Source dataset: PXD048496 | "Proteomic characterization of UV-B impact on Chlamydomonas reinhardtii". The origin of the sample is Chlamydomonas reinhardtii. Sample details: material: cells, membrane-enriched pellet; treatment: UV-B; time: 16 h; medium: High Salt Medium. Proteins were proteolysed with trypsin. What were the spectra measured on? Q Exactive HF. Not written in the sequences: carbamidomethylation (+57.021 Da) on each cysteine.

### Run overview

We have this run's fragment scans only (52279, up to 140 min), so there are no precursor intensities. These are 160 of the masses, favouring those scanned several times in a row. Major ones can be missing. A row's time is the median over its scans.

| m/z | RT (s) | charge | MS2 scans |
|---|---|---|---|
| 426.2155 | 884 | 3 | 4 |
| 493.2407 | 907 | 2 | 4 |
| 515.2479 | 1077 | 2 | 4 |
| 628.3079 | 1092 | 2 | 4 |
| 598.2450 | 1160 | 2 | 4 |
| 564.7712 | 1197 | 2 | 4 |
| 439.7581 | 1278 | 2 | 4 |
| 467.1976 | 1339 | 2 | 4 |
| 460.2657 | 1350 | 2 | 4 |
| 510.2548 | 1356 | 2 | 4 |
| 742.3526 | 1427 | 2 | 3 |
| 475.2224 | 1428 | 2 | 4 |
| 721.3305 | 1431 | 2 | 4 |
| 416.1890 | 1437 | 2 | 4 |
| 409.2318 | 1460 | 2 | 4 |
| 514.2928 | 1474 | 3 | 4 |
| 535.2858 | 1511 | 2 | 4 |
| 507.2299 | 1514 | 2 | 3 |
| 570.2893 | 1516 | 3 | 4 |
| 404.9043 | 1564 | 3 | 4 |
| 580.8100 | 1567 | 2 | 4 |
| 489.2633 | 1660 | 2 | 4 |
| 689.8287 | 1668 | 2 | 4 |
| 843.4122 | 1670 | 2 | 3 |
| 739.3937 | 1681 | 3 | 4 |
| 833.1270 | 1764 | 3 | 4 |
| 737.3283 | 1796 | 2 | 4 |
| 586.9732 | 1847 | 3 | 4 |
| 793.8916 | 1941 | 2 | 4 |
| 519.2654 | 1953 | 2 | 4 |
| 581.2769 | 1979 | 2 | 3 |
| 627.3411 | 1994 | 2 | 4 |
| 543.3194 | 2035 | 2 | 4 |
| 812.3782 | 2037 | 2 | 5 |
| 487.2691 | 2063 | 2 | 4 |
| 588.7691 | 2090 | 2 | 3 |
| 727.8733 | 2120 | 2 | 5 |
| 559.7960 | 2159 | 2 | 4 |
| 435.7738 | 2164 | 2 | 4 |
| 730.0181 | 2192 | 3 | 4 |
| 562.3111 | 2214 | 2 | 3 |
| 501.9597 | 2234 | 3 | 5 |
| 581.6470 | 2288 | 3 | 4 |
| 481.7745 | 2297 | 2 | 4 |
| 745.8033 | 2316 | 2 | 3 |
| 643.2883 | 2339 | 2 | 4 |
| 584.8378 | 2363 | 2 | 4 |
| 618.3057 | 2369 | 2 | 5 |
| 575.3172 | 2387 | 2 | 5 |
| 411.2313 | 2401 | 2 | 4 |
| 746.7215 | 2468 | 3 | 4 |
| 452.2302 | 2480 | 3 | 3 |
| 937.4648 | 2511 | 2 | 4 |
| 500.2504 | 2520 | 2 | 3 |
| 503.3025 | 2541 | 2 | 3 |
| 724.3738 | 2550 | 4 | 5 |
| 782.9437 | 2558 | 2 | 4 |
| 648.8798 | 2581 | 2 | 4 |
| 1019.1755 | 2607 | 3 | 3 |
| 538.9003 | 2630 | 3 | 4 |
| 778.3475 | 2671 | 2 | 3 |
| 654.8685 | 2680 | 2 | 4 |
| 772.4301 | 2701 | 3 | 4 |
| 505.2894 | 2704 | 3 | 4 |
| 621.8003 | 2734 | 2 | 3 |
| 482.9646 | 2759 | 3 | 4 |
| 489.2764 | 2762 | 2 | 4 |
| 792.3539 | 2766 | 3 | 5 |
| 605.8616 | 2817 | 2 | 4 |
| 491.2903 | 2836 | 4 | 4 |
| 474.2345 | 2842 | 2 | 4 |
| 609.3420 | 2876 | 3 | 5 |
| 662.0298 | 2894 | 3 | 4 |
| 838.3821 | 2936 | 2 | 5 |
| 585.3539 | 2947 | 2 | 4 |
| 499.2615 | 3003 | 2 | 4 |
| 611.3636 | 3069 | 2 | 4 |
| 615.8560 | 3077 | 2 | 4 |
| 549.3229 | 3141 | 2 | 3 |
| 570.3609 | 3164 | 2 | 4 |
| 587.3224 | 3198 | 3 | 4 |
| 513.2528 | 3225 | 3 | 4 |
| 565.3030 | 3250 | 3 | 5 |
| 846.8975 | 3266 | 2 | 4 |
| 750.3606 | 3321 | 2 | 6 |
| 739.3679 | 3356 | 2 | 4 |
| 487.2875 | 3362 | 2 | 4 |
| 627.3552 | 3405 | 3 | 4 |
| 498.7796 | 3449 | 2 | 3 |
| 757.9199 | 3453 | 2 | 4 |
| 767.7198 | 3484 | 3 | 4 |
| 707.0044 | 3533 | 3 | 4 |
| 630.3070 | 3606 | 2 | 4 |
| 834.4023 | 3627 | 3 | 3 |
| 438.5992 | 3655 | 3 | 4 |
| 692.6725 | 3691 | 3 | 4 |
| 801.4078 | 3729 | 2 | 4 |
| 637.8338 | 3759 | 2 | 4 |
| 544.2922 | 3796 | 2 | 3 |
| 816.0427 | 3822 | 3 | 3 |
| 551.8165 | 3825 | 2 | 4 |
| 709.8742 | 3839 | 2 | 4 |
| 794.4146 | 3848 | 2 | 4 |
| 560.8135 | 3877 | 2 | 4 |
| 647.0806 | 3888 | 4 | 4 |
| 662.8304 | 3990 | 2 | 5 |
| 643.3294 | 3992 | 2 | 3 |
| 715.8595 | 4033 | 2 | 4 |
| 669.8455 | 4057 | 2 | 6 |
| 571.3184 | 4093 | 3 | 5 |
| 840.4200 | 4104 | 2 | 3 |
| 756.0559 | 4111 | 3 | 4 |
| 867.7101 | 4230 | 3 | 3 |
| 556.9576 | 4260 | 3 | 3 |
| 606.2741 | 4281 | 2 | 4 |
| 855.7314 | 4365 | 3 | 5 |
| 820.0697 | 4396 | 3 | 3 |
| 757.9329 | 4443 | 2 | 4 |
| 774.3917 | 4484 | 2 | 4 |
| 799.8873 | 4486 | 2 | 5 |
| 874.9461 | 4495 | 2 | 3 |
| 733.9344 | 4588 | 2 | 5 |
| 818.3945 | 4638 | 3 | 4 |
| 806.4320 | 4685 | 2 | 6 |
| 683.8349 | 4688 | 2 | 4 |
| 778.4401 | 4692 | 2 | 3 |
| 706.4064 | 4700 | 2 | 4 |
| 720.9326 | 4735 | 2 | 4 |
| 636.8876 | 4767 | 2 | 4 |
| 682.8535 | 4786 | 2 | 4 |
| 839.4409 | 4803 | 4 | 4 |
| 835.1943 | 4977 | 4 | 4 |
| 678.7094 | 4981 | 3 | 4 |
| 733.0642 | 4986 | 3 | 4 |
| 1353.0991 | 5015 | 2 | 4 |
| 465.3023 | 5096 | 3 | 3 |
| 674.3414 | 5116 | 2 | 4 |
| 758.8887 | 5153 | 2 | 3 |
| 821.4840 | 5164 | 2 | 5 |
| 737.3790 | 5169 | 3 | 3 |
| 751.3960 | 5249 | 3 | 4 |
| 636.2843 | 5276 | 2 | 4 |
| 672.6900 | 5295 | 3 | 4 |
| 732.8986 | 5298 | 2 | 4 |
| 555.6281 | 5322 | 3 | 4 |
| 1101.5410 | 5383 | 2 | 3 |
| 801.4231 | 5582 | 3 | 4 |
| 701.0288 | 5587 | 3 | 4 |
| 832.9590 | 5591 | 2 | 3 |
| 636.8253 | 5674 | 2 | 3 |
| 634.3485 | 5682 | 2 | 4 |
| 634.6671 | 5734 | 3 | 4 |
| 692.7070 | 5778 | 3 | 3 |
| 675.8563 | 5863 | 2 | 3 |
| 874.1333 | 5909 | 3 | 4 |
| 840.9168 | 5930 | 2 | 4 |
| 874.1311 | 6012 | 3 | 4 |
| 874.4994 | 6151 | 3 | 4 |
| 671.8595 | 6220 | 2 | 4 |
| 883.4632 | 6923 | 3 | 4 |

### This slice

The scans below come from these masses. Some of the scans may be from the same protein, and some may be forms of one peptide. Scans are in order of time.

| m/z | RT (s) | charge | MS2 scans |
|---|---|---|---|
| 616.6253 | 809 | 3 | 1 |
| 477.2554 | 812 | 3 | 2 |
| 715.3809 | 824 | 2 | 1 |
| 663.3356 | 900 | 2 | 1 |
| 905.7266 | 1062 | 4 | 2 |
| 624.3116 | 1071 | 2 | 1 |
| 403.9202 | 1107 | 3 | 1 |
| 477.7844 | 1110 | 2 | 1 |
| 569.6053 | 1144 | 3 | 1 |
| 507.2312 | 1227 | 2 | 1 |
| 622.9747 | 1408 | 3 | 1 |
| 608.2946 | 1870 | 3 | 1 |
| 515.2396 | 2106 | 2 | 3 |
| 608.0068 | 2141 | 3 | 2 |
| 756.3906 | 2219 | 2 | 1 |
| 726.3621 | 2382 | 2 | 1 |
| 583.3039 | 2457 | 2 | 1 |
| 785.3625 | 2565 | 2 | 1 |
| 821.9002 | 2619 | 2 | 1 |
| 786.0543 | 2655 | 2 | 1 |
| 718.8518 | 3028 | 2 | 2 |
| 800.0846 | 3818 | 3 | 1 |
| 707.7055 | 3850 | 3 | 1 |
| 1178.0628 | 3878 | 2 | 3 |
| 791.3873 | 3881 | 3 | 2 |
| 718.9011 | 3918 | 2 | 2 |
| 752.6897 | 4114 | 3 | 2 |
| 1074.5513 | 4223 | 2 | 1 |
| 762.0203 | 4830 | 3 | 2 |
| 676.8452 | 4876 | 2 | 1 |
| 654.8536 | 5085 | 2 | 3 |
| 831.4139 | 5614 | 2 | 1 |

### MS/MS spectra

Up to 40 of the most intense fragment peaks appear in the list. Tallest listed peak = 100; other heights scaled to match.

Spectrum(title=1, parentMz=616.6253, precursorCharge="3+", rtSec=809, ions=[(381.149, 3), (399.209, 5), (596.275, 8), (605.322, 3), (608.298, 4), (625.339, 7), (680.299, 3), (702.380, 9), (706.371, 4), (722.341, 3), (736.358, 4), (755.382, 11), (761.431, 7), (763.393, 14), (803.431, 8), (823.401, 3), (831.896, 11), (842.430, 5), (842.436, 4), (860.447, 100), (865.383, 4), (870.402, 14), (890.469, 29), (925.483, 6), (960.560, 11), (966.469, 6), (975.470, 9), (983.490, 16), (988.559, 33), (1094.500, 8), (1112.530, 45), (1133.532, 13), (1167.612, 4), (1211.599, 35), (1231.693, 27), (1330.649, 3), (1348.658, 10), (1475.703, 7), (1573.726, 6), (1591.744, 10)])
Matches:
* GGAADGAHVEIDENLHSR, probability 99%
From: E1 ubiquitin-activating enzyme (CHLRE_09g386400v5, A8J1C1)
Assigned peaks: 381.149 = int(DGAH), 399.209 = y3, 755.382 = y6, 831.896 = y15^2+, 865.383 = b10, 870.402 = y7, 966.469 = y8-17, 983.490 = y8, 1112.530 = y9, 1211.599 = y10, 1330.649 = y11-18, 1348.658 = y11, 1573.726 = y14-18, 1591.744 = y14

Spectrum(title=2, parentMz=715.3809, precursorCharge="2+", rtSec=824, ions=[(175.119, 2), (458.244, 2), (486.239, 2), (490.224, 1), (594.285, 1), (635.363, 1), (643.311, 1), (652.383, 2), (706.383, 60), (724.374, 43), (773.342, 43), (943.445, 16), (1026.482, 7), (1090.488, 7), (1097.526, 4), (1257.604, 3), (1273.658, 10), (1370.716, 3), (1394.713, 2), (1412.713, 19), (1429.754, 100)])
Matches:
* RPAANVDPYTVAR, probability 90%
From: Glutamine synthetase, chloroplastic (GLN2, Q42689)
Assigned peaks: 175.119 = y1, 706.383 = y6, 724.374 = b7, 1273.658 = y12, 1429.754 = prec
Probable co-eluting peptide: GDPAM(+15.99)GLPADDEAR, charge 2, m/z 715.81; its peaks: 490.224 = y4, 773.342 = y7, 943.445 = y9, 1090.488 = y10

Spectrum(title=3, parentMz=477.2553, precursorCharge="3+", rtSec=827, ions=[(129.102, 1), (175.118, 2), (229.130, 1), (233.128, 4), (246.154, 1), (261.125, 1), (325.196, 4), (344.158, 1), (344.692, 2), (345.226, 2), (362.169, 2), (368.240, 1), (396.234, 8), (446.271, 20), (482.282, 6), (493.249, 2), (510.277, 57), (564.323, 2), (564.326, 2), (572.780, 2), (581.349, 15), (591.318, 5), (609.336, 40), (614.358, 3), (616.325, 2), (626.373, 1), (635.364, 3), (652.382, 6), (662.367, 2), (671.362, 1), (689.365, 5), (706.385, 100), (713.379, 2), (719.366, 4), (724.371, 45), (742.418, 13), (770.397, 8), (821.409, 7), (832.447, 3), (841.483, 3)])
The same neutral mass as scan 2, in a different charge state and at about the same time. Recurring here: that scan's b7, y1 and y6.
Matches:
* RPAANVDPYTVAR, probability 99%
From: Glutamine synthetase, chloroplastic (GLN2, Q42689)
Assigned peaks: 175.118 = y1, 229.130 = y2-17, 233.128 = int(PY-28), 246.154 = y2, 261.125 = int(PY), 325.196 = b3, 344.158 = int(PYT-18), 344.692 = y6-18^2+, 345.226 = y3, 362.169 = int(PYT), 368.240 = a4, 396.234 = b4, 446.271 = y4, 482.282 = a5, 493.249 = b5-17, 510.277 = b5, 581.349 = a6, 591.318 = y5-18, 609.336 = b6, 689.365 = y6-17, 706.385 = y6, 724.371 = b7, 821.409 = y7

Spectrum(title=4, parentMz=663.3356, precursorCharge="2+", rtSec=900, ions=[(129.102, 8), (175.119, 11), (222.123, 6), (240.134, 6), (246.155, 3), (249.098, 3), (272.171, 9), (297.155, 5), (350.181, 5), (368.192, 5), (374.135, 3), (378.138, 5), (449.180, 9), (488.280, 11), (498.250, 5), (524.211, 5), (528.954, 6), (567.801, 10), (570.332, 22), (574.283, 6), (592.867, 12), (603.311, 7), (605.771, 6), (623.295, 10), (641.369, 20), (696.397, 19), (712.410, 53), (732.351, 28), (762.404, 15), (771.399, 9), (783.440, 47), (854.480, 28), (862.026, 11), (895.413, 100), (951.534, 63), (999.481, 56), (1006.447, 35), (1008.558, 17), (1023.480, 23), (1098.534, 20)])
Matches:
* GGDSGPAAAAGAGIPR picked at isotope +1, probability 99%
From: USP domain-containing protein (CHLRE_12g508250v5, A0A2K3D2Q9)
Assigned peaks: 175.119 = y1, 240.134 = int(PAA), 272.171 = y2, 297.155 = int(GPAA), 374.135 = b5, 524.211 = b7-18, 570.332 = y6, 641.369 = y7, 712.410 = y8, 783.440 = y9, 854.480 = y10, 951.534 = y11, 1008.558 = y12

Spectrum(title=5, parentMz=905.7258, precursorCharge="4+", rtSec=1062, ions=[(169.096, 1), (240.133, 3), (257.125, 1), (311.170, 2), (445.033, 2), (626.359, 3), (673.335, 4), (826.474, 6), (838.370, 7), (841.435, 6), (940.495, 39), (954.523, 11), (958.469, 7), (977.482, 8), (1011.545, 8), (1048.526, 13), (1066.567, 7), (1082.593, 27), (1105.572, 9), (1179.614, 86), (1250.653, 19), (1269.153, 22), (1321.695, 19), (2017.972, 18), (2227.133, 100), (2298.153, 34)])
Matches:
* KLQAGQLSQQPAAAPITGAQGGSHAAPAAPAVQNQQR picked at isotope +1, probability 90%
From: Uncharacterized protein (CHLRE_06g262850v5, A8HX77)
Assigned peaks: 169.096 = int(PA), 240.133 = int(PAA), 257.125 = int(QQ), 311.170 = int(PAAA), 626.359 = b6, 673.335 = y5, 826.474 = b8, 940.495 = y8, 954.523 = b9, 958.469 = y20^2+, 1011.545 = y9, 1082.593 = b10, 1105.572 = y23-17^2+, 1179.614 = y11, 1250.653 = y12, 1269.153 = b27^2+, 1321.695 = y13, 2227.133 = y23, 2298.153 = b24

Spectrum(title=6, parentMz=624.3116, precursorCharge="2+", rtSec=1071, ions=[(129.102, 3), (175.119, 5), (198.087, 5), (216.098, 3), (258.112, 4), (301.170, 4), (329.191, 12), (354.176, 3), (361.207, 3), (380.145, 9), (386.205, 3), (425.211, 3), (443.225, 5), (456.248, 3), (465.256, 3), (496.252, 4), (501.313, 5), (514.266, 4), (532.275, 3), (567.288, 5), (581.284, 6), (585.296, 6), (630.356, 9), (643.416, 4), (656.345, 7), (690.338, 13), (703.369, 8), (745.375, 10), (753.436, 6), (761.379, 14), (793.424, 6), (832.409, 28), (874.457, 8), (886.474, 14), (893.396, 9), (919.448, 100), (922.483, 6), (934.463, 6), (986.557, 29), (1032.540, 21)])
Matches:
* GSALSSDEAALAR, probability 90%
From: USP domain-containing protein (CHLRE_12g508250v5, A0A2K3D2Q9)
Assigned peaks: 175.119 = y1, 198.087 = b3-18, 216.098 = b3, 501.313 = y5, 630.356 = y6, 745.375 = y7, 832.409 = y8, 919.448 = y9, 1032.540 = y10
Probable co-eluting peptide: AAATGAAAAAGSQLASAQEAGK, charge 3, m/z 624.99; its peaks: 443.225 = b6, 532.275 = y5, 585.296 = b8, 690.338 = y7, 761.379 = y8, 874.457 = y9

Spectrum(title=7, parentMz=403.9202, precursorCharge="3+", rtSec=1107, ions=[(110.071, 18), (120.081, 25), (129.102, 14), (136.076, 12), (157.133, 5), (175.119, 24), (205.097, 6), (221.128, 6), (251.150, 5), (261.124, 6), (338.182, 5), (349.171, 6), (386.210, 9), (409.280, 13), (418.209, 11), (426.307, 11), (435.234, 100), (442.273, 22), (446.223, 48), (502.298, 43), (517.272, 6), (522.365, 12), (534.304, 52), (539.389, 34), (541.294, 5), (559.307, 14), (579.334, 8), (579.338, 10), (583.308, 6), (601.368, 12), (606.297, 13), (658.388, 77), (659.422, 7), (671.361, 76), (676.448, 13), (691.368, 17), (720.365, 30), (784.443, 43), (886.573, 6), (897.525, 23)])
Matches:
* KAIIIHVPYR, probability 99%
From: 40S ribosomal protein S7 (CHLRE_12g498900v5, A8JGI9)
Assigned peaks: 110.071 = Imm-H, 136.076 = Imm-Y, 175.119 = y1, 251.150 = int(IH), 261.124 = int(PY), 338.182 = y2, 409.280 = b4-17, 418.209 = y3-17, 426.307 = b4, 435.234 = y3, 517.272 = y4-17, 522.365 = b5-17, 534.304 = y4, 539.389 = b5, 659.422 = b6-17, 671.361 = y5, 676.448 = b6, 784.443 = y6, 897.525 = y7

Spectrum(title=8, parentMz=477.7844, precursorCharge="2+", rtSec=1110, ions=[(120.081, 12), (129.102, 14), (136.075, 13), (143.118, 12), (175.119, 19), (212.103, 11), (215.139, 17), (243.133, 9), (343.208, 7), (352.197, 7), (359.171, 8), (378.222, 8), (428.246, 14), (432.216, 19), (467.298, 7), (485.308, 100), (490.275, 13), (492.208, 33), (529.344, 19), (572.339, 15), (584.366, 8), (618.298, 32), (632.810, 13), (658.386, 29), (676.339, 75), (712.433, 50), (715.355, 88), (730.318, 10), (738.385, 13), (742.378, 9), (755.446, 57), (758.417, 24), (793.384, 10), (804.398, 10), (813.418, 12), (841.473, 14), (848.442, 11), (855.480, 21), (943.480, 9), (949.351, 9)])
Matches:
* LEGAVPGLAK, probability 90%
From: E1 ubiquitin-activating enzyme (CHLRE_09g386400v5, A8J1C1)
Assigned peaks: 129.102 = y1-18, 215.139 = a2, 243.133 = b2, 485.308 = y5, 584.366 = y6, 712.433 = y8, 841.473 = y9

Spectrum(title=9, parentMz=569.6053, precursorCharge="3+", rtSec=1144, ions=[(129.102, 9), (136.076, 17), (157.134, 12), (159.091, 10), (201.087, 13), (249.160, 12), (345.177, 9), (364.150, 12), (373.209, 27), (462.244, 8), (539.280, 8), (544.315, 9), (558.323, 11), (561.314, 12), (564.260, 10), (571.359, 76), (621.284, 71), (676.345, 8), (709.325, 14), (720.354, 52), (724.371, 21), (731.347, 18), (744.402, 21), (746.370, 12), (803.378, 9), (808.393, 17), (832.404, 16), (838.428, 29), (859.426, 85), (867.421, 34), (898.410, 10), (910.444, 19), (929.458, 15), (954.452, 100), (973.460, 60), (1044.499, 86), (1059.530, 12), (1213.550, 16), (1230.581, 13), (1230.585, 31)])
Matches:
* AEYIWADGNEGKPEK, probability 99%
From: Glutamine synthetase, chloroplastic (GLN2, Q42689)
Assigned peaks: 129.102 = y1-18, 136.076 = Imm-Y, 159.091 = Imm-W, 201.087 = b2, 364.150 = b3, 373.209 = y3, 558.323 = y5, 973.460 = y9, 1044.499 = y10, 1213.550 = y11-17, 1230.581 = y11
Probable co-eluting peptide: AISFVGSDSAGK, charge 2, m/z 569.79; its peaks: 564.260 = y6, 621.284 = y7, 720.354 = y8, 867.421 = y9, 954.452 = y10

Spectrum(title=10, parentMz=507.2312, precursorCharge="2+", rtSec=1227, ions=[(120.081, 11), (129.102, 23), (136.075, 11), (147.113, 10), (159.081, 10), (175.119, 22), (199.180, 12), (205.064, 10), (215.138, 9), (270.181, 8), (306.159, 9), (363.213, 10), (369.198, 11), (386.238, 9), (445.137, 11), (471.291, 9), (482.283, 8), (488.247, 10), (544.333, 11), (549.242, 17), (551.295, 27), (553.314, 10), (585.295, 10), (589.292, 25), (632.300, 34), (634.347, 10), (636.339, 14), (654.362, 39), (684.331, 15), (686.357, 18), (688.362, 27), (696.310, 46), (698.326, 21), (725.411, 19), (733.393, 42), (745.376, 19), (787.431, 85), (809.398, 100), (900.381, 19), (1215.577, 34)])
Matches:
* GM(+15.99)IFNEMR, probability 99%
From: Glutamine synthetase, chloroplastic (GLN2, Q42689)
Assigned peaks: 120.081 = Imm-F, 175.119 = y1, 205.064 = b2, 306.159 = y2, 549.242 = y4, 696.310 = y5, 809.398 = y6

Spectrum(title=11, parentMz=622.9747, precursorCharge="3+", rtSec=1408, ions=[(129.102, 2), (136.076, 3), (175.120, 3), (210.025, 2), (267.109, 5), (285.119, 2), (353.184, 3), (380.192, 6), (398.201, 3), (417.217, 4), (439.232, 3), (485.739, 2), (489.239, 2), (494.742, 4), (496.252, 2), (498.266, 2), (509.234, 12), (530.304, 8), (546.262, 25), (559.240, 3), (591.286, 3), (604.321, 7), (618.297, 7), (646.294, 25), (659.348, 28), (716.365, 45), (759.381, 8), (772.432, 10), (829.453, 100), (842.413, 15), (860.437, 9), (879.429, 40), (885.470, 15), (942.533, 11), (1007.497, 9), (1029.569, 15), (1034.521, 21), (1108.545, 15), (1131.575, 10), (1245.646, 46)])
Matches:
* (+27.99)-THIEHITQYGIGNEAR, probability 90%
From: Glutamine synthetase, chloroplastic (GLN2, Q42689)
Assigned peaks: 136.076 = Imm-Y, 175.120 = y1, 267.109 = b2, 380.192 = b3, 485.739 = b8-18^2+, 489.239 = y4, 494.742 = b8^2+, 509.234 = b4, 546.262 = y5, 618.297 = a5, 646.294 = b5, 659.348 = y6, 716.365 = y7, 759.381 = b6, 842.413 = b7-18, 860.437 = b7, 879.429 = y8, 1007.497 = y9, 1108.545 = y10

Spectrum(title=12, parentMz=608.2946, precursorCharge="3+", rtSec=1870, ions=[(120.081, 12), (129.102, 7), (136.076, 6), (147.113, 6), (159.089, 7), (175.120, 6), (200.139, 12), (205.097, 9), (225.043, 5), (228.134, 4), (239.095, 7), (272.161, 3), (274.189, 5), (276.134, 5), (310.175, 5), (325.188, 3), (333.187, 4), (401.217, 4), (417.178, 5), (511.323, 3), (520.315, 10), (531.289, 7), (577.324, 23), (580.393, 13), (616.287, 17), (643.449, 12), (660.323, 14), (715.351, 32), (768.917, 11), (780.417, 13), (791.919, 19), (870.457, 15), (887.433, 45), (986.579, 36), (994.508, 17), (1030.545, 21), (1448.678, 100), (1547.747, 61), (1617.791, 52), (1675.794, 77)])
Matches:
* FGAVEDAFVATD(-18.01)RETGR, probability 60%
* FGAVEDAFVATDRE(-18.01)TGR, probability 10%
* FGAVEDAFVATDRET(-18.01)GR, probability 5%
These differ only in where the modification sits.
From: RRM domain-containing protein (CHLRE_09g392350v5, A0A2K3DDE6), if the peptide is right
Assigned peaks for the leading candidate: 120.081 = Imm-F, 175.120 = y1, 205.097 = b2, 228.134 = int(GAV), 272.161 = int(VAT), 276.134 = b3, 333.187 = y3, 660.323 = y12^2+, 715.351 = y6, 887.433 = y8, 1448.678 = y13, 1547.747 = y14, 1675.794 = y16

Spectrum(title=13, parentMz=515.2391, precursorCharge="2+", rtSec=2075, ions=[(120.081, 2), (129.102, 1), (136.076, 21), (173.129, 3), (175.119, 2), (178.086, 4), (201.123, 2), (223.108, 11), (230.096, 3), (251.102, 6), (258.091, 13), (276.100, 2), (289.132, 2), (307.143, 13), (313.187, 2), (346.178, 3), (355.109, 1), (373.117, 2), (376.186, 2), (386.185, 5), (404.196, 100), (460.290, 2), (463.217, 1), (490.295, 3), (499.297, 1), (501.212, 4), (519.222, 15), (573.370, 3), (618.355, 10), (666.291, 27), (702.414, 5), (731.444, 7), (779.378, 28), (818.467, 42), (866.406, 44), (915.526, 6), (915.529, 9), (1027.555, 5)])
Matches:
* YSLFDPCK, probability 99%
From: ADP,ATP carrier protein (CHLRE_08g358526v5, A8JID6)
Assigned peaks: 120.081 = Imm-F, 129.102 = y1-18, 136.076 = Imm-Y, 173.129 = int(SL-28), 201.123 = int(SL), 223.108 = a2, 230.096 = int(PC-28), 251.102 = b2, 258.091 = int(PC), 289.132 = y2-18, 307.143 = y2, 346.178 = b3-18, 373.117 = int(DPC), 376.186 = int(LFD), 386.185 = y3-18, 404.196 = y3, 463.217 = int(SLFD), 501.212 = y4-18, 519.222 = y4, 666.291 = y5, 779.378 = y6, 866.406 = y7
Probable co-eluting peptide: LPSIQTLTR, charge 2, m/z 514.81; its peaks: 175.119 = y1, 490.295 = y4, 618.355 = y5, 731.444 = y6, 818.467 = y7, 915.526 = y8

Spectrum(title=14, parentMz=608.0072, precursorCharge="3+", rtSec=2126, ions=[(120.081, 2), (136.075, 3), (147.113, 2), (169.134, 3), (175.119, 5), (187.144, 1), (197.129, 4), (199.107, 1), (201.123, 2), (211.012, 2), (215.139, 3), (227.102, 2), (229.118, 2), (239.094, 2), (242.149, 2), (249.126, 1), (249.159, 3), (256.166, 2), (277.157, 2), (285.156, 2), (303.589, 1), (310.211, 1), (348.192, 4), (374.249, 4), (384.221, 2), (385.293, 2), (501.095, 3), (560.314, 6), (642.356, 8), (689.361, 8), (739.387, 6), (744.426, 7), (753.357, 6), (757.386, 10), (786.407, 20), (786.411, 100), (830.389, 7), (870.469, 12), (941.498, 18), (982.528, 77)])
Matches:
* LTLQGVVEPVPEADKAR, probability 90%
From: DUF2470 domain-containing protein (CHLRE_02g098250v5, A8I247)
Assigned peaks: 175.119 = y1, 187.144 = a2, 197.129 = b2-18, 199.107 = int(EP-28), 201.123 = int(VE-28), 215.139 = b2, 227.102 = int(EP), 229.118 = int(VE), 242.149 = int(LQ), 256.166 = int(GVV), 285.156 = int(QGV), 310.211 = b3-18, 374.249 = y3, 384.221 = int(QGVV), 560.314 = y5, 689.361 = y6, 739.387 = y14-17^2+, 786.411 = y7, 982.528 = y9

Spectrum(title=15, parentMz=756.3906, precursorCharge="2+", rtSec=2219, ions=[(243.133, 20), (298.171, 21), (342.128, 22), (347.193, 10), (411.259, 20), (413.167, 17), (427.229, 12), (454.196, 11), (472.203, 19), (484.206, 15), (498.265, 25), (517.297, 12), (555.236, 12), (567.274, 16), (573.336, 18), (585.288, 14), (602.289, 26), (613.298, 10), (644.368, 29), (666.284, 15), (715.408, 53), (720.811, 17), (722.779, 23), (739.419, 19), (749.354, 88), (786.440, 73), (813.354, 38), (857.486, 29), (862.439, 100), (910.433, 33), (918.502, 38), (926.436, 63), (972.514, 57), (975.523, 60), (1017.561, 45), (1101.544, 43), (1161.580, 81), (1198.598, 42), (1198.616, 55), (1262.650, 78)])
Matches:
* LEAPEDAAAAAAAAAAK, probability 99%
From: methionine--tRNA ligase (CHLRE_12g487100v5, A0A2K3D2C1)
Assigned peaks: 243.133 = b2, 342.128 = int(PED), 413.167 = int(APED), 555.236 = int(PEDAAA), 573.336 = y7, 644.368 = y8, 715.408 = y9, 786.440 = y10, 857.486 = y11, 972.514 = y12, 1101.544 = y13, 1198.598 = y14
Probable co-eluting peptide: SPTGEIIFGGETM(+15.99)R, charge 2, m/z 755.86; its peaks: 472.203 = b5, 585.288 = b6, 666.284 = y6, 813.354 = y7, 926.436 = y8

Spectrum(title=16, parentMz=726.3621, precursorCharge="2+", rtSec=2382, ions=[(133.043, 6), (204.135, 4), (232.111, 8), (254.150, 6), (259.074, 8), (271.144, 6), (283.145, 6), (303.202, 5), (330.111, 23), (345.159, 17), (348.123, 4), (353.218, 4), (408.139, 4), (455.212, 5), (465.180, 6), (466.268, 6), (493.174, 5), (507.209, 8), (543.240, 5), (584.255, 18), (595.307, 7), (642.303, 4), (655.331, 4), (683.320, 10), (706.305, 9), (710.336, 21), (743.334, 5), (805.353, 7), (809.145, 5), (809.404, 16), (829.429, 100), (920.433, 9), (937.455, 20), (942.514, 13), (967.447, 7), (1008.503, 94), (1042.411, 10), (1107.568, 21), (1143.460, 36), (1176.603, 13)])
Matches:
* ALCVAQVDEYVGK, probability 99%
From: Proton pump-interactor 1 (CHLRE_03g194350v5, A0A2K3DYI3)
Assigned peaks: 133.043 = Imm-C(cam), 204.135 = y2, 303.202 = y3, 345.159 = b3, 408.139 = int(DEY), 466.268 = y4, 507.209 = int(VDEY), 595.307 = y5, 710.336 = y6, 809.404 = y7, 920.433 = y8-17, 937.455 = y8, 1008.503 = y9, 1107.568 = y10

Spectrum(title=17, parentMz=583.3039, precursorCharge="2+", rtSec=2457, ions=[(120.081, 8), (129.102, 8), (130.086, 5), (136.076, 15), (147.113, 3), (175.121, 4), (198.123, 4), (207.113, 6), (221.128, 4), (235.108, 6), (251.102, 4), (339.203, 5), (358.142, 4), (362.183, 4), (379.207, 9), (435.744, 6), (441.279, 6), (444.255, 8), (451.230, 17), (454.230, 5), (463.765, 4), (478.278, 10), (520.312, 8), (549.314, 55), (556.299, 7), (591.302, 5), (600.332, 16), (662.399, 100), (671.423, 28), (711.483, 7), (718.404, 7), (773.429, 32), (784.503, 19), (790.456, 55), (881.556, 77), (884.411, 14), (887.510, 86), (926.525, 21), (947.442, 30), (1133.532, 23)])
Matches:
* YDPQIAVFGR, probability 99%
From: E1 ubiquitin-activating enzyme (CHLRE_09g386400v5, A8J1C1)
Assigned peaks: 120.081 = Imm-F, 136.076 = Imm-Y, 175.121 = y1, 251.102 = a2, 339.203 = int(PQI), 358.142 = b3-18, 362.183 = y3-17, 379.207 = y3, 435.744 = y8-17^2+, 444.255 = y8^2+, 454.230 = int(DPQI), 478.278 = y4, 549.314 = y5, 662.399 = y6, 773.429 = y7-17, 790.456 = y7, 887.510 = y8

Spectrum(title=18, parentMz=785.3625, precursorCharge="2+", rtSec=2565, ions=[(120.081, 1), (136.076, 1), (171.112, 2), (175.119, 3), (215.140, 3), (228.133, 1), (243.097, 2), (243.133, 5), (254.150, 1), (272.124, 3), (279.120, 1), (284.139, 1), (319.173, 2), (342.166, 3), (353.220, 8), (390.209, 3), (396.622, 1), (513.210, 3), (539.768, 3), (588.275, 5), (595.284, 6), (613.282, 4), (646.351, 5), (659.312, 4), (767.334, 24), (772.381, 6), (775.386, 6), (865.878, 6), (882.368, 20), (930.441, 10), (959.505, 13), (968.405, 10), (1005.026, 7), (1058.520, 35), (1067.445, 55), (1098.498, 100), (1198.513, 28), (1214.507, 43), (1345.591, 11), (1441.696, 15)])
Matches:
* EIIFGQDGDFSEGR, probability 99%
From: methionine--tRNA ligase (CHLRE_12g487100v5, A0A2K3D2C1)
Assigned peaks: 120.081 = Imm-F, 175.119 = y1, 215.140 = a2, 243.133 = b2, 595.284 = y5, 767.334 = y7, 882.368 = y8, 1067.445 = y10, 1214.507 = y11

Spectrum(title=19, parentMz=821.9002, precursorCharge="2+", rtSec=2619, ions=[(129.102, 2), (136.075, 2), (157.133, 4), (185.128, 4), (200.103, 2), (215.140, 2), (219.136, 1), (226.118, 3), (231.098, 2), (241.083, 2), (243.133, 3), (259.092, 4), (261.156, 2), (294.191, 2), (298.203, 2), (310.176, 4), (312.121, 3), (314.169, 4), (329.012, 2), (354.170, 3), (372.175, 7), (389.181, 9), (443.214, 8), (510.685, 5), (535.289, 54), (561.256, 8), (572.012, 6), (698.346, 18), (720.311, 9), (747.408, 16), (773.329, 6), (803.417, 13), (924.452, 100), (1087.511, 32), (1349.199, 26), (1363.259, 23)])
Matches:
* ALEELYPEYPQYK, probability 99%
From: Uncharacterized protein (CHLRE_03g145247v5, A8J328)
Assigned peaks: 129.102 = y1-18, 136.075 = Imm-Y, 157.133 = a2, 185.128 = b2, 215.140 = int(LE-28), 226.118 = int(PQ), 231.098 = int(EE-28), 241.083 = int(EE-18), 243.133 = int(LE), 259.092 = int(EE), 310.176 = y2, 314.169 = b3, 372.175 = int(LEE), 389.181 = int(YPQ), 443.214 = b4, 535.289 = y4, 698.346 = y5, 924.452 = y7, 1087.511 = y8

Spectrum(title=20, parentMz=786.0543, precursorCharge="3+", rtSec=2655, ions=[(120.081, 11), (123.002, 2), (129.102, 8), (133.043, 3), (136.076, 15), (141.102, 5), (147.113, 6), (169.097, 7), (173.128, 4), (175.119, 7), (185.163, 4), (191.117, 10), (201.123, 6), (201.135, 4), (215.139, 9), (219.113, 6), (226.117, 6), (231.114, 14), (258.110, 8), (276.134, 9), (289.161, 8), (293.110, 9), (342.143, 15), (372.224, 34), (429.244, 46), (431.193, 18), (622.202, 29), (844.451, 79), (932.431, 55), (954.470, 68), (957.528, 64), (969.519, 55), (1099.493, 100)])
Matches:
* QFTALQEETGMYITGEKPANK, probability 90%
From: ADP,ATP carrier protein (CHLRE_08g358526v5, A8JID6)
Assigned peaks: 120.081 = Imm-F, 129.102 = y1-18, 136.076 = Imm-Y, 147.113 = y1, 276.134 = b2, 429.244 = y4, 431.193 = b4-17, 844.451 = y8, 957.528 = y9

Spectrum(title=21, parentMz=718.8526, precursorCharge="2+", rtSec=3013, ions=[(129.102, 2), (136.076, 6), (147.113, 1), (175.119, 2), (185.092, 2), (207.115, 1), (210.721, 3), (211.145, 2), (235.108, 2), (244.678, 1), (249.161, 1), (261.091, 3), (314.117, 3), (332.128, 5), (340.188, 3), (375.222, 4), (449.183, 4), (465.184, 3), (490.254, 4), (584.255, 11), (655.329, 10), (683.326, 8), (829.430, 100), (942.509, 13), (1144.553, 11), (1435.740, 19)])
Matches:
* EMAYIPLEDEVK, probability 99%
From: ADP,ATP carrier protein (CHLRE_08g358526v5, A8JID6)
Assigned peaks: 129.102 = y1-18, 136.076 = Imm-Y, 147.113 = y1, 207.115 = int(AY-28), 211.145 = int(IP), 235.108 = int(AY), 261.091 = b2, 314.117 = b3-18, 332.128 = b3, 340.188 = int(PLE), 375.222 = y3, 490.254 = y4, 584.255 = int(PLEDE), 683.326 = int(PLEDEV), 829.430 = y7, 942.509 = y8

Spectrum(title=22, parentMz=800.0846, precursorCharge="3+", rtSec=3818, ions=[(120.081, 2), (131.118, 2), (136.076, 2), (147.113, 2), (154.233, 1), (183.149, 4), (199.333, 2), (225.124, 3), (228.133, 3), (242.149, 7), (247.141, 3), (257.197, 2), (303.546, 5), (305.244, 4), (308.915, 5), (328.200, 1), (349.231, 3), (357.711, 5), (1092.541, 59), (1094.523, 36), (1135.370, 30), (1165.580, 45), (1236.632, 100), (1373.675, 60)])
Matches:
* LQELNTGVAVHAASGELTDAFVR, probability 60%
From: E1 ubiquitin-activating enzyme (CHLRE_09g386400v5, A8J1C1), if the peptide is right
Assigned peaks: 120.081 = Imm-F, 225.124 = b2-17, 228.133 = int(LN), 242.149 = b2, 1165.580 = y11, 1236.632 = y12, 1373.675 = y13

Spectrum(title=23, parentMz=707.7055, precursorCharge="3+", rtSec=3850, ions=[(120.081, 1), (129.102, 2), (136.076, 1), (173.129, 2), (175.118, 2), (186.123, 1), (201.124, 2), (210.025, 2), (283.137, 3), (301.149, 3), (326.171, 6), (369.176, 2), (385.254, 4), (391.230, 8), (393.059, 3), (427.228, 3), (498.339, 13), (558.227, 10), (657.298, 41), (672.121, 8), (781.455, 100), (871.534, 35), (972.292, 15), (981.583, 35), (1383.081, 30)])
Matches:
* FHDSAVPLDSASLPADLPLR, probability 90%
From: methionine--tRNA ligase (CHLRE_12g487100v5, A0A2K3D2C1)
Assigned peaks: 120.081 = Imm-F, 173.129 = int(SL-28), 175.118 = y1, 201.124 = int(SL), 326.171 = int(PLD), 385.254 = y3, 391.230 = y7^2+, 498.339 = y4, 558.227 = b5, 657.298 = b6, 781.455 = y7

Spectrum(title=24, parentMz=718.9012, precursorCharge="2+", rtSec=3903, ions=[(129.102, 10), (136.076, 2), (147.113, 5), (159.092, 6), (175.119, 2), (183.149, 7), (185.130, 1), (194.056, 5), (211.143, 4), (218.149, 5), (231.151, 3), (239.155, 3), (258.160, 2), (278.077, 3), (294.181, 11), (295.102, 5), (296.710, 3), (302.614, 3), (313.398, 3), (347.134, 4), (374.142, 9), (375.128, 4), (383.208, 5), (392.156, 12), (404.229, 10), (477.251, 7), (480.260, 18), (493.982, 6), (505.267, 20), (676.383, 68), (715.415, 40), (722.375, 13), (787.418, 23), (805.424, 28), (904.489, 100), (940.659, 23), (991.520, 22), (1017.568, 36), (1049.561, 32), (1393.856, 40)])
Matches:
* KFLGFEPITWAK, probability 90%
From: ADP,ATP carrier protein (CHLRE_08g358526v5, A8JID6)
Assigned peaks: 129.102 = y1-18, 147.113 = y1, 159.092 = Imm-W, 218.149 = y2, 258.160 = b2-18, 404.229 = y3, 715.415 = y6, 722.375 = b6, 991.520 = y8

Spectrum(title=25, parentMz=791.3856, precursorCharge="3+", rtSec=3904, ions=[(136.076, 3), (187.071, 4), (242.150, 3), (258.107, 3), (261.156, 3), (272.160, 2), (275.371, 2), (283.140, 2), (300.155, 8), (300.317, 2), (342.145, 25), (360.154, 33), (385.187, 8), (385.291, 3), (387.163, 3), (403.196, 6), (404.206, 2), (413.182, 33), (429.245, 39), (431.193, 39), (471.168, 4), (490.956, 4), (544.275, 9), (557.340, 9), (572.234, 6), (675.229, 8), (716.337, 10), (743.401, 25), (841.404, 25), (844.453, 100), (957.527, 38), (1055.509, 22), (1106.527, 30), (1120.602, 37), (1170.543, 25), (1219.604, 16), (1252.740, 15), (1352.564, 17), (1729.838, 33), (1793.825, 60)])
Compared with scan 20, the neutral mass is about 15.99 Da heavier. Shared peaks include scan 20's y4, y8 and y9.
Matches:
* QFTALQEETGM(+15.99)YITGEKPANK, probability 90%
From: ADP,ATP carrier protein (CHLRE_08g358526v5, A8JID6)
Assigned peaks: 136.076 = Imm-Y, 187.071 = int(GE), 242.150 = int(LQ), 258.107 = int(QE), 261.156 = y2, 272.160 = int(ITG), 283.140 = int(PAN), 360.154 = b3-17, 429.245 = y4, 431.193 = b4-17, 544.275 = b5-17, 557.340 = y5, 743.401 = y7, 844.453 = y8, 957.527 = y9, 1120.602 = y10, 1793.825 = y16-18

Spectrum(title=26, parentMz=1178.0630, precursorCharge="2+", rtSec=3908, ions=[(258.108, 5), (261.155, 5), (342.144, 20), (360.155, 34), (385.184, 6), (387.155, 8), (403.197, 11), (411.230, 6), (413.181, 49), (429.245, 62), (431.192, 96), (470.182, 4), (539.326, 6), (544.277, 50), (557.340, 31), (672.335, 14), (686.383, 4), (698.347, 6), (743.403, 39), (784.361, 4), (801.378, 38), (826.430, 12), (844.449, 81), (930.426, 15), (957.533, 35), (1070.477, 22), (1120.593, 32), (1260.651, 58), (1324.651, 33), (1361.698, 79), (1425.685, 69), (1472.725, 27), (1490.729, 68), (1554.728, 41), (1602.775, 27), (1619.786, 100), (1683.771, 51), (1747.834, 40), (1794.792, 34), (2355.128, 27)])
Against scan 25, the neutral mass is about 17.02 Da lighter. The peaks in common include scan 25's y2, y4, y5, y7, y8, y9 and y10.
Matches:
* (-17.03)-QFTALQEETGM(+15.99)YITGEKPANK, probability 99%
From: ADP,ATP carrier protein (CHLRE_08g358526v5, A8JID6)
Assigned peaks: 258.108 = int(QE), 261.155 = y2, 342.144 = b3-18, 360.155 = b3, 403.197 = a4, 413.181 = b4-18, 429.245 = y4, 431.192 = b4, 544.277 = b5, 557.340 = y5, 672.335 = b6, 686.383 = y6, 743.403 = y7, 801.378 = b7, 844.449 = y8, 930.426 = b8, 957.533 = y9, 1070.477 = b10-18, 1120.593 = y10, 1260.651 = y12-64, 1324.651 = y12, 1361.698 = y13-64, 1425.685 = y13, 1554.728 = y14, 1619.786 = y15-64, 1683.771 = y15, 2355.128 = prec

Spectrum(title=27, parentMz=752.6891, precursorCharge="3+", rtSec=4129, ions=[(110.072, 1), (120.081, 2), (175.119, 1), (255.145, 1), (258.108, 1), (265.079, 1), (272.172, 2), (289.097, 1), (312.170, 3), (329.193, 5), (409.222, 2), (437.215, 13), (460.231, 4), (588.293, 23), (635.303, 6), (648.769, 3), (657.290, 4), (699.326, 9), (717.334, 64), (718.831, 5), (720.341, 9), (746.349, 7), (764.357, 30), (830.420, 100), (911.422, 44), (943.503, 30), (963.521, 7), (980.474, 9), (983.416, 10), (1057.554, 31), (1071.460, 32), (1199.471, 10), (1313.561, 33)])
Matches:
* DALHPTEFCQNLLEQMGPR, probability 99%
From: ADP,ATP carrier protein (CHLRE_08g358526v5, A8JID6)
Assigned peaks: 110.072 = Imm-H, 120.081 = Imm-F, 175.119 = y1, 255.145 = y2-17, 258.108 = int(EQ), 272.172 = y2, 289.097 = int(CQ), 312.170 = y3-17, 329.193 = y3, 409.222 = a4, 437.215 = b4, 460.231 = y4, 588.293 = y5, 648.769 = b11-17^2+, 657.290 = b11^2+, 699.326 = y6-18, 717.334 = y6, 746.349 = b7-18, 764.357 = b7, 830.420 = y7, 911.422 = b8, 943.503 = y8, 1057.554 = y9, 1071.460 = b9, 1313.561 = b11

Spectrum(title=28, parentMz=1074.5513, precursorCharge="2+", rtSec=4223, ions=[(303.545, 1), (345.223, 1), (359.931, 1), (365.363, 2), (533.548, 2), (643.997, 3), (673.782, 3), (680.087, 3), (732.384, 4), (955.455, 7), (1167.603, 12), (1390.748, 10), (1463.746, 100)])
Matches:
* ALGNTLDPQALVSTYGSDAVR, probability 60%
From: methionine--tRNA ligase (CHLRE_12g487100v5, A0A2K3D2C1), if the peptide is right
Assigned peaks: 345.223 = y3, 732.384 = y14^2+, 955.455 = y9, 1167.603 = y11, 1463.746 = y14

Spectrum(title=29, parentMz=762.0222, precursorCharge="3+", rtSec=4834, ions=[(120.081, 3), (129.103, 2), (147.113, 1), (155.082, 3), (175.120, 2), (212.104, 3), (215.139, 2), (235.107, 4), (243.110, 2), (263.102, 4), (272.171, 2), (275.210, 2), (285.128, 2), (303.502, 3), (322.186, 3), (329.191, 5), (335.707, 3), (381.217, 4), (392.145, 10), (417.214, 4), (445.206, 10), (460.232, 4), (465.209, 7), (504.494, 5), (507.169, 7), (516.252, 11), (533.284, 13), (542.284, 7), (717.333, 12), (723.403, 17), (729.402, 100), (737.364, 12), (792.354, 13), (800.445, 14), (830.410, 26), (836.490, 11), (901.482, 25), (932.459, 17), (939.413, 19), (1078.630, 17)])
Compared with scan 27, this peptide measures about 28.00 Da heavier. Shared peaks include scan 27's y1, y2, y3, y4, y6 and y7. Shifted by that mass: that scan's b4 to 465.209, b7 to 792.354, b8 to 939.413.
Matches:
* (+27.99)-DALHPTEFCQNLLEQMGPR, probability 80%
From: ADP,ATP carrier protein (CHLRE_08g358526v5, A8JID6), if the peptide is right
Assigned peaks: 120.081 = Imm-F, 175.120 = y1, 272.171 = y2, 322.186 = int(ALH), 329.191 = y3, 460.232 = y4, 465.209 = b4, 717.333 = y6, 792.354 = b7, 830.410 = y7, 939.413 = b8

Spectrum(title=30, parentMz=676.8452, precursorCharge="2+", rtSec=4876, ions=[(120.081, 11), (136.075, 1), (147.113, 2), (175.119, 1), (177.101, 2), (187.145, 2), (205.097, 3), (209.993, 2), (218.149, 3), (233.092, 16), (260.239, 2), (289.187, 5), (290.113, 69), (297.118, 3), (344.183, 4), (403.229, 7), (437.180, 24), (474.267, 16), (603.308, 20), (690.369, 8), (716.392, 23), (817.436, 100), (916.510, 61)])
Matches:
* (+27.99)-GFGFVTLEANAAK, probability 85%
From: RRM domain-containing protein (CHLRE_09g392350v5, A0A2K3DDE6)
Assigned peaks: 120.081 = Imm-F, 147.113 = y1, 205.097 = a2, 218.149 = y2, 233.092 = b2, 289.187 = y3, 290.113 = b3, 344.183 = int(TLE), 403.229 = y4, 437.180 = b4, 474.267 = y5, 603.308 = y6, 716.392 = y7, 817.436 = y8, 916.510 = y9

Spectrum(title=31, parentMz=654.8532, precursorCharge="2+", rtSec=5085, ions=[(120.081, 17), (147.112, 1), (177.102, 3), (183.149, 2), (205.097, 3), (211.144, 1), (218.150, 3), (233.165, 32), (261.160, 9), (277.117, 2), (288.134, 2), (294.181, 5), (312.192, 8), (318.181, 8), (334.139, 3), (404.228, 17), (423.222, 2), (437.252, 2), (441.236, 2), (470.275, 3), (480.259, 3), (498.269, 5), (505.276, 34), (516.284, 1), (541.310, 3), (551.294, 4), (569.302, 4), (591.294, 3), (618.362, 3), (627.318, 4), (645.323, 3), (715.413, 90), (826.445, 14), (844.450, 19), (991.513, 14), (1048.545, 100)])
Relative to scan 24, this peptide measures about 128.10 Da lighter. Recurring here: scan 24's y1, y2, y3 and y6.
Matches:
* FLGFEPITWAK, probability 99%
From: ADP,ATP carrier protein (CHLRE_08g358526v5, A8JID6)
Assigned peaks: 120.081 = Imm-F, 147.112 = y1, 177.102 = int(GF-28), 183.149 = int(PI-28), 205.097 = int(GF), 211.144 = int(PI), 218.150 = y2, 233.165 = a2, 261.160 = b2, 277.117 = int(FE), 288.134 = int(TW), 294.181 = int(PIT-18), 312.192 = int(PIT), 318.181 = b3, 334.139 = int(GFE), 404.228 = y3, 441.236 = int(EPIT), 498.269 = int(PITW), 505.276 = y4, 618.362 = y5, 715.413 = y6, 826.445 = y7-18, 844.450 = y7, 1048.545 = y9

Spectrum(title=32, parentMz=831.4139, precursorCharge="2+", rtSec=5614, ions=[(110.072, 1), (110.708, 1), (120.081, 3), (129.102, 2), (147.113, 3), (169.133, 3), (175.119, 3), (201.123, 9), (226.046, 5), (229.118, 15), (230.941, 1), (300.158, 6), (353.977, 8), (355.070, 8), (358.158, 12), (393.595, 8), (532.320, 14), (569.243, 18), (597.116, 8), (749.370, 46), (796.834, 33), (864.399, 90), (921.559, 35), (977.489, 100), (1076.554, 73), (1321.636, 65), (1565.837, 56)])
Matches:
* DLIEDVLDTSELGSR, probability 90%
From: Uncharacterized protein (CHLRE_03g145247v5, A8J328)
Assigned peaks: 175.119 = y1, 201.123 = a2, 229.118 = b2, 358.158 = int(IED), 749.370 = y7, 864.399 = y8, 977.489 = y9, 1076.554 = y10

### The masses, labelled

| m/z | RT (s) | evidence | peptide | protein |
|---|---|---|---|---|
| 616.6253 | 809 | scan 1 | GGAADGAHVEIDENLHSR | E1 ubiquitin-activating enzyme (A8J1C1) |
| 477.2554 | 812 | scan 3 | RPAANVDPYTVAR | GLN2 |
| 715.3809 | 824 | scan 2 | RPAANVDPYTVAR | GLN2 |
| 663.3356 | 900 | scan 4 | GGDSGPAAAAGAGIPR picked at isotope +1 | USP domain-containing protein (A0A2K3D2Q9) |
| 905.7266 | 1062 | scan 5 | KLQAGQLSQQPAAAPITGAQGGSHAAPAAPAVQNQQR picked at isotope +1 | Uncharacterized protein (A8HX77) |
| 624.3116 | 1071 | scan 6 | GSALSSDEAALAR | USP domain-containing protein (A0A2K3D2Q9) |
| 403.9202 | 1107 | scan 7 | KAIIIHVPYR | 40S ribosomal protein S7 (A8JGI9) |
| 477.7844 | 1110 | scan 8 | LEGAVPGLAK | E1 ubiquitin-activating enzyme (A8J1C1) |
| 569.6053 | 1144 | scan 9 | AEYIWADGNEGKPEK | GLN2 |
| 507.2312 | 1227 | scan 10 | GM(+15.99)IFNEMR | GLN2 |
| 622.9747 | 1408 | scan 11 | (+27.99)-THIEHITQYGIGNEAR | GLN2 |
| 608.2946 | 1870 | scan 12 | FGAVEDAFVATD(-18.01)RETGR (uncertain) | RRM domain-containing protein (A0A2K3DDE6), if the peptide is right |
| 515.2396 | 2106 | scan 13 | YSLFDPCK | ADP,ATP carrier protein (A8JID6) |
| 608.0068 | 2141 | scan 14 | LTLQGVVEPVPEADKAR | DUF2470 domain-containing protein (A8I247) |
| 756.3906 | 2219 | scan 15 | LEAPEDAAAAAAAAAAK | methionine--tRNA ligase (A0A2K3D2C1) |
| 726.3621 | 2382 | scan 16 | ALCVAQVDEYVGK | Proton pump-interactor 1 (A0A2K3DYI3) |
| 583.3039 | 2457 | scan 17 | YDPQIAVFGR | E1 ubiquitin-activating enzyme (A8J1C1) |
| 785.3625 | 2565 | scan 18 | EIIFGQDGDFSEGR | methionine--tRNA ligase (A0A2K3D2C1) |
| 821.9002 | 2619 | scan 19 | ALEELYPEYPQYK | Uncharacterized protein (A8J328) |
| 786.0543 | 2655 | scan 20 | QFTALQEETGMYITGEKPANK | ADP,ATP carrier protein (A8JID6) |
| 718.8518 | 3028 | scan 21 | EMAYIPLEDEVK | ADP,ATP carrier protein (A8JID6) |
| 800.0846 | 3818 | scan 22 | LQELNTGVAVHAASGELTDAFVR (uncertain) | E1 ubiquitin-activating enzyme (A8J1C1), if the peptide is right |
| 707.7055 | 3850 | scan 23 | FHDSAVPLDSASLPADLPLR | methionine--tRNA ligase (A0A2K3D2C1) |
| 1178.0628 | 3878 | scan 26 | (-17.03)-QFTALQEETGM(+15.99)YITGEKPANK | ADP,ATP carrier protein (A8JID6) |
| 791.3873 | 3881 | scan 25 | QFTALQEETGM(+15.99)YITGEKPANK | ADP,ATP carrier protein (A8JID6) |
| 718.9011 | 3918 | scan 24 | KFLGFEPITWAK | ADP,ATP carrier protein (A8JID6) |
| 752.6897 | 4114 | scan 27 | DALHPTEFCQNLLEQMGPR | ADP,ATP carrier protein (A8JID6) |
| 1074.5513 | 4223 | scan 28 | ALGNTLDPQALVSTYGSDAVR (uncertain) | methionine--tRNA ligase (A0A2K3D2C1), if the peptide is right |
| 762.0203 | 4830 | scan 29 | (+27.99)-DALHPTEFCQNLLEQMGPR (uncertain) | ADP,ATP carrier protein (A8JID6), if the peptide is right |
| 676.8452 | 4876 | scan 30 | (+27.99)-GFGFVTLEANAAK | RRM domain-containing protein (A0A2K3DDE6) |
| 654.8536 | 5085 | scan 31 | FLGFEPITWAK | ADP,ATP carrier protein (A8JID6) |
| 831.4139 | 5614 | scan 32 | DLIEDVLDTSELGSR | Uncharacterized protein (A8J328) |

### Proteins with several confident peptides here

- Scans 1, 8 and 17: 3 peptides of E1 ubiquitin-activating enzyme (CHLRE_09g386400v5, A8J1C1). These scans cover residues 26-43, 443-452 and 842-851 of its 1061 residues. Scan 22 may belong here too.
- Scans 2, 3, 9, 10 and 11: 4 peptides of Glutamine synthetase, chloroplastic (GLN2, Q42689). These scans cover residues 37-59, 302-317 and 359-371 of its 380 residues.
- Scans 4 and 6: 2 peptides of USP domain-containing protein (CHLRE_12g508250v5, A0A2K3D2Q9). These scans cover residues 46-58 and 864-879 of its 2580 residues.
- Scans 13, 20, 21, 24, 25, 26, 27 and 31: 6 peptides of ADP,ATP carrier protein (CHLRE_08g358526v5, A8JID6). These scans cover residues 79-90, 182-200, 472-491 and 552-572 of its 577 residues. Scan 29 may belong here too.
- Scans 15, 18 and 23: 3 peptides of methionine--tRNA ligase (CHLRE_12g487100v5, A0A2K3D2C1). These scans cover residues 416-429, 456-475 and 601-617 of its 654 residues. Scan 28 may belong here too.
- Scans 19 and 32: 2 peptides of Uncharacterized protein (CHLRE_03g145247v5, A8J328). These scans cover residues 68-82 and 200-212 of its 223 residues.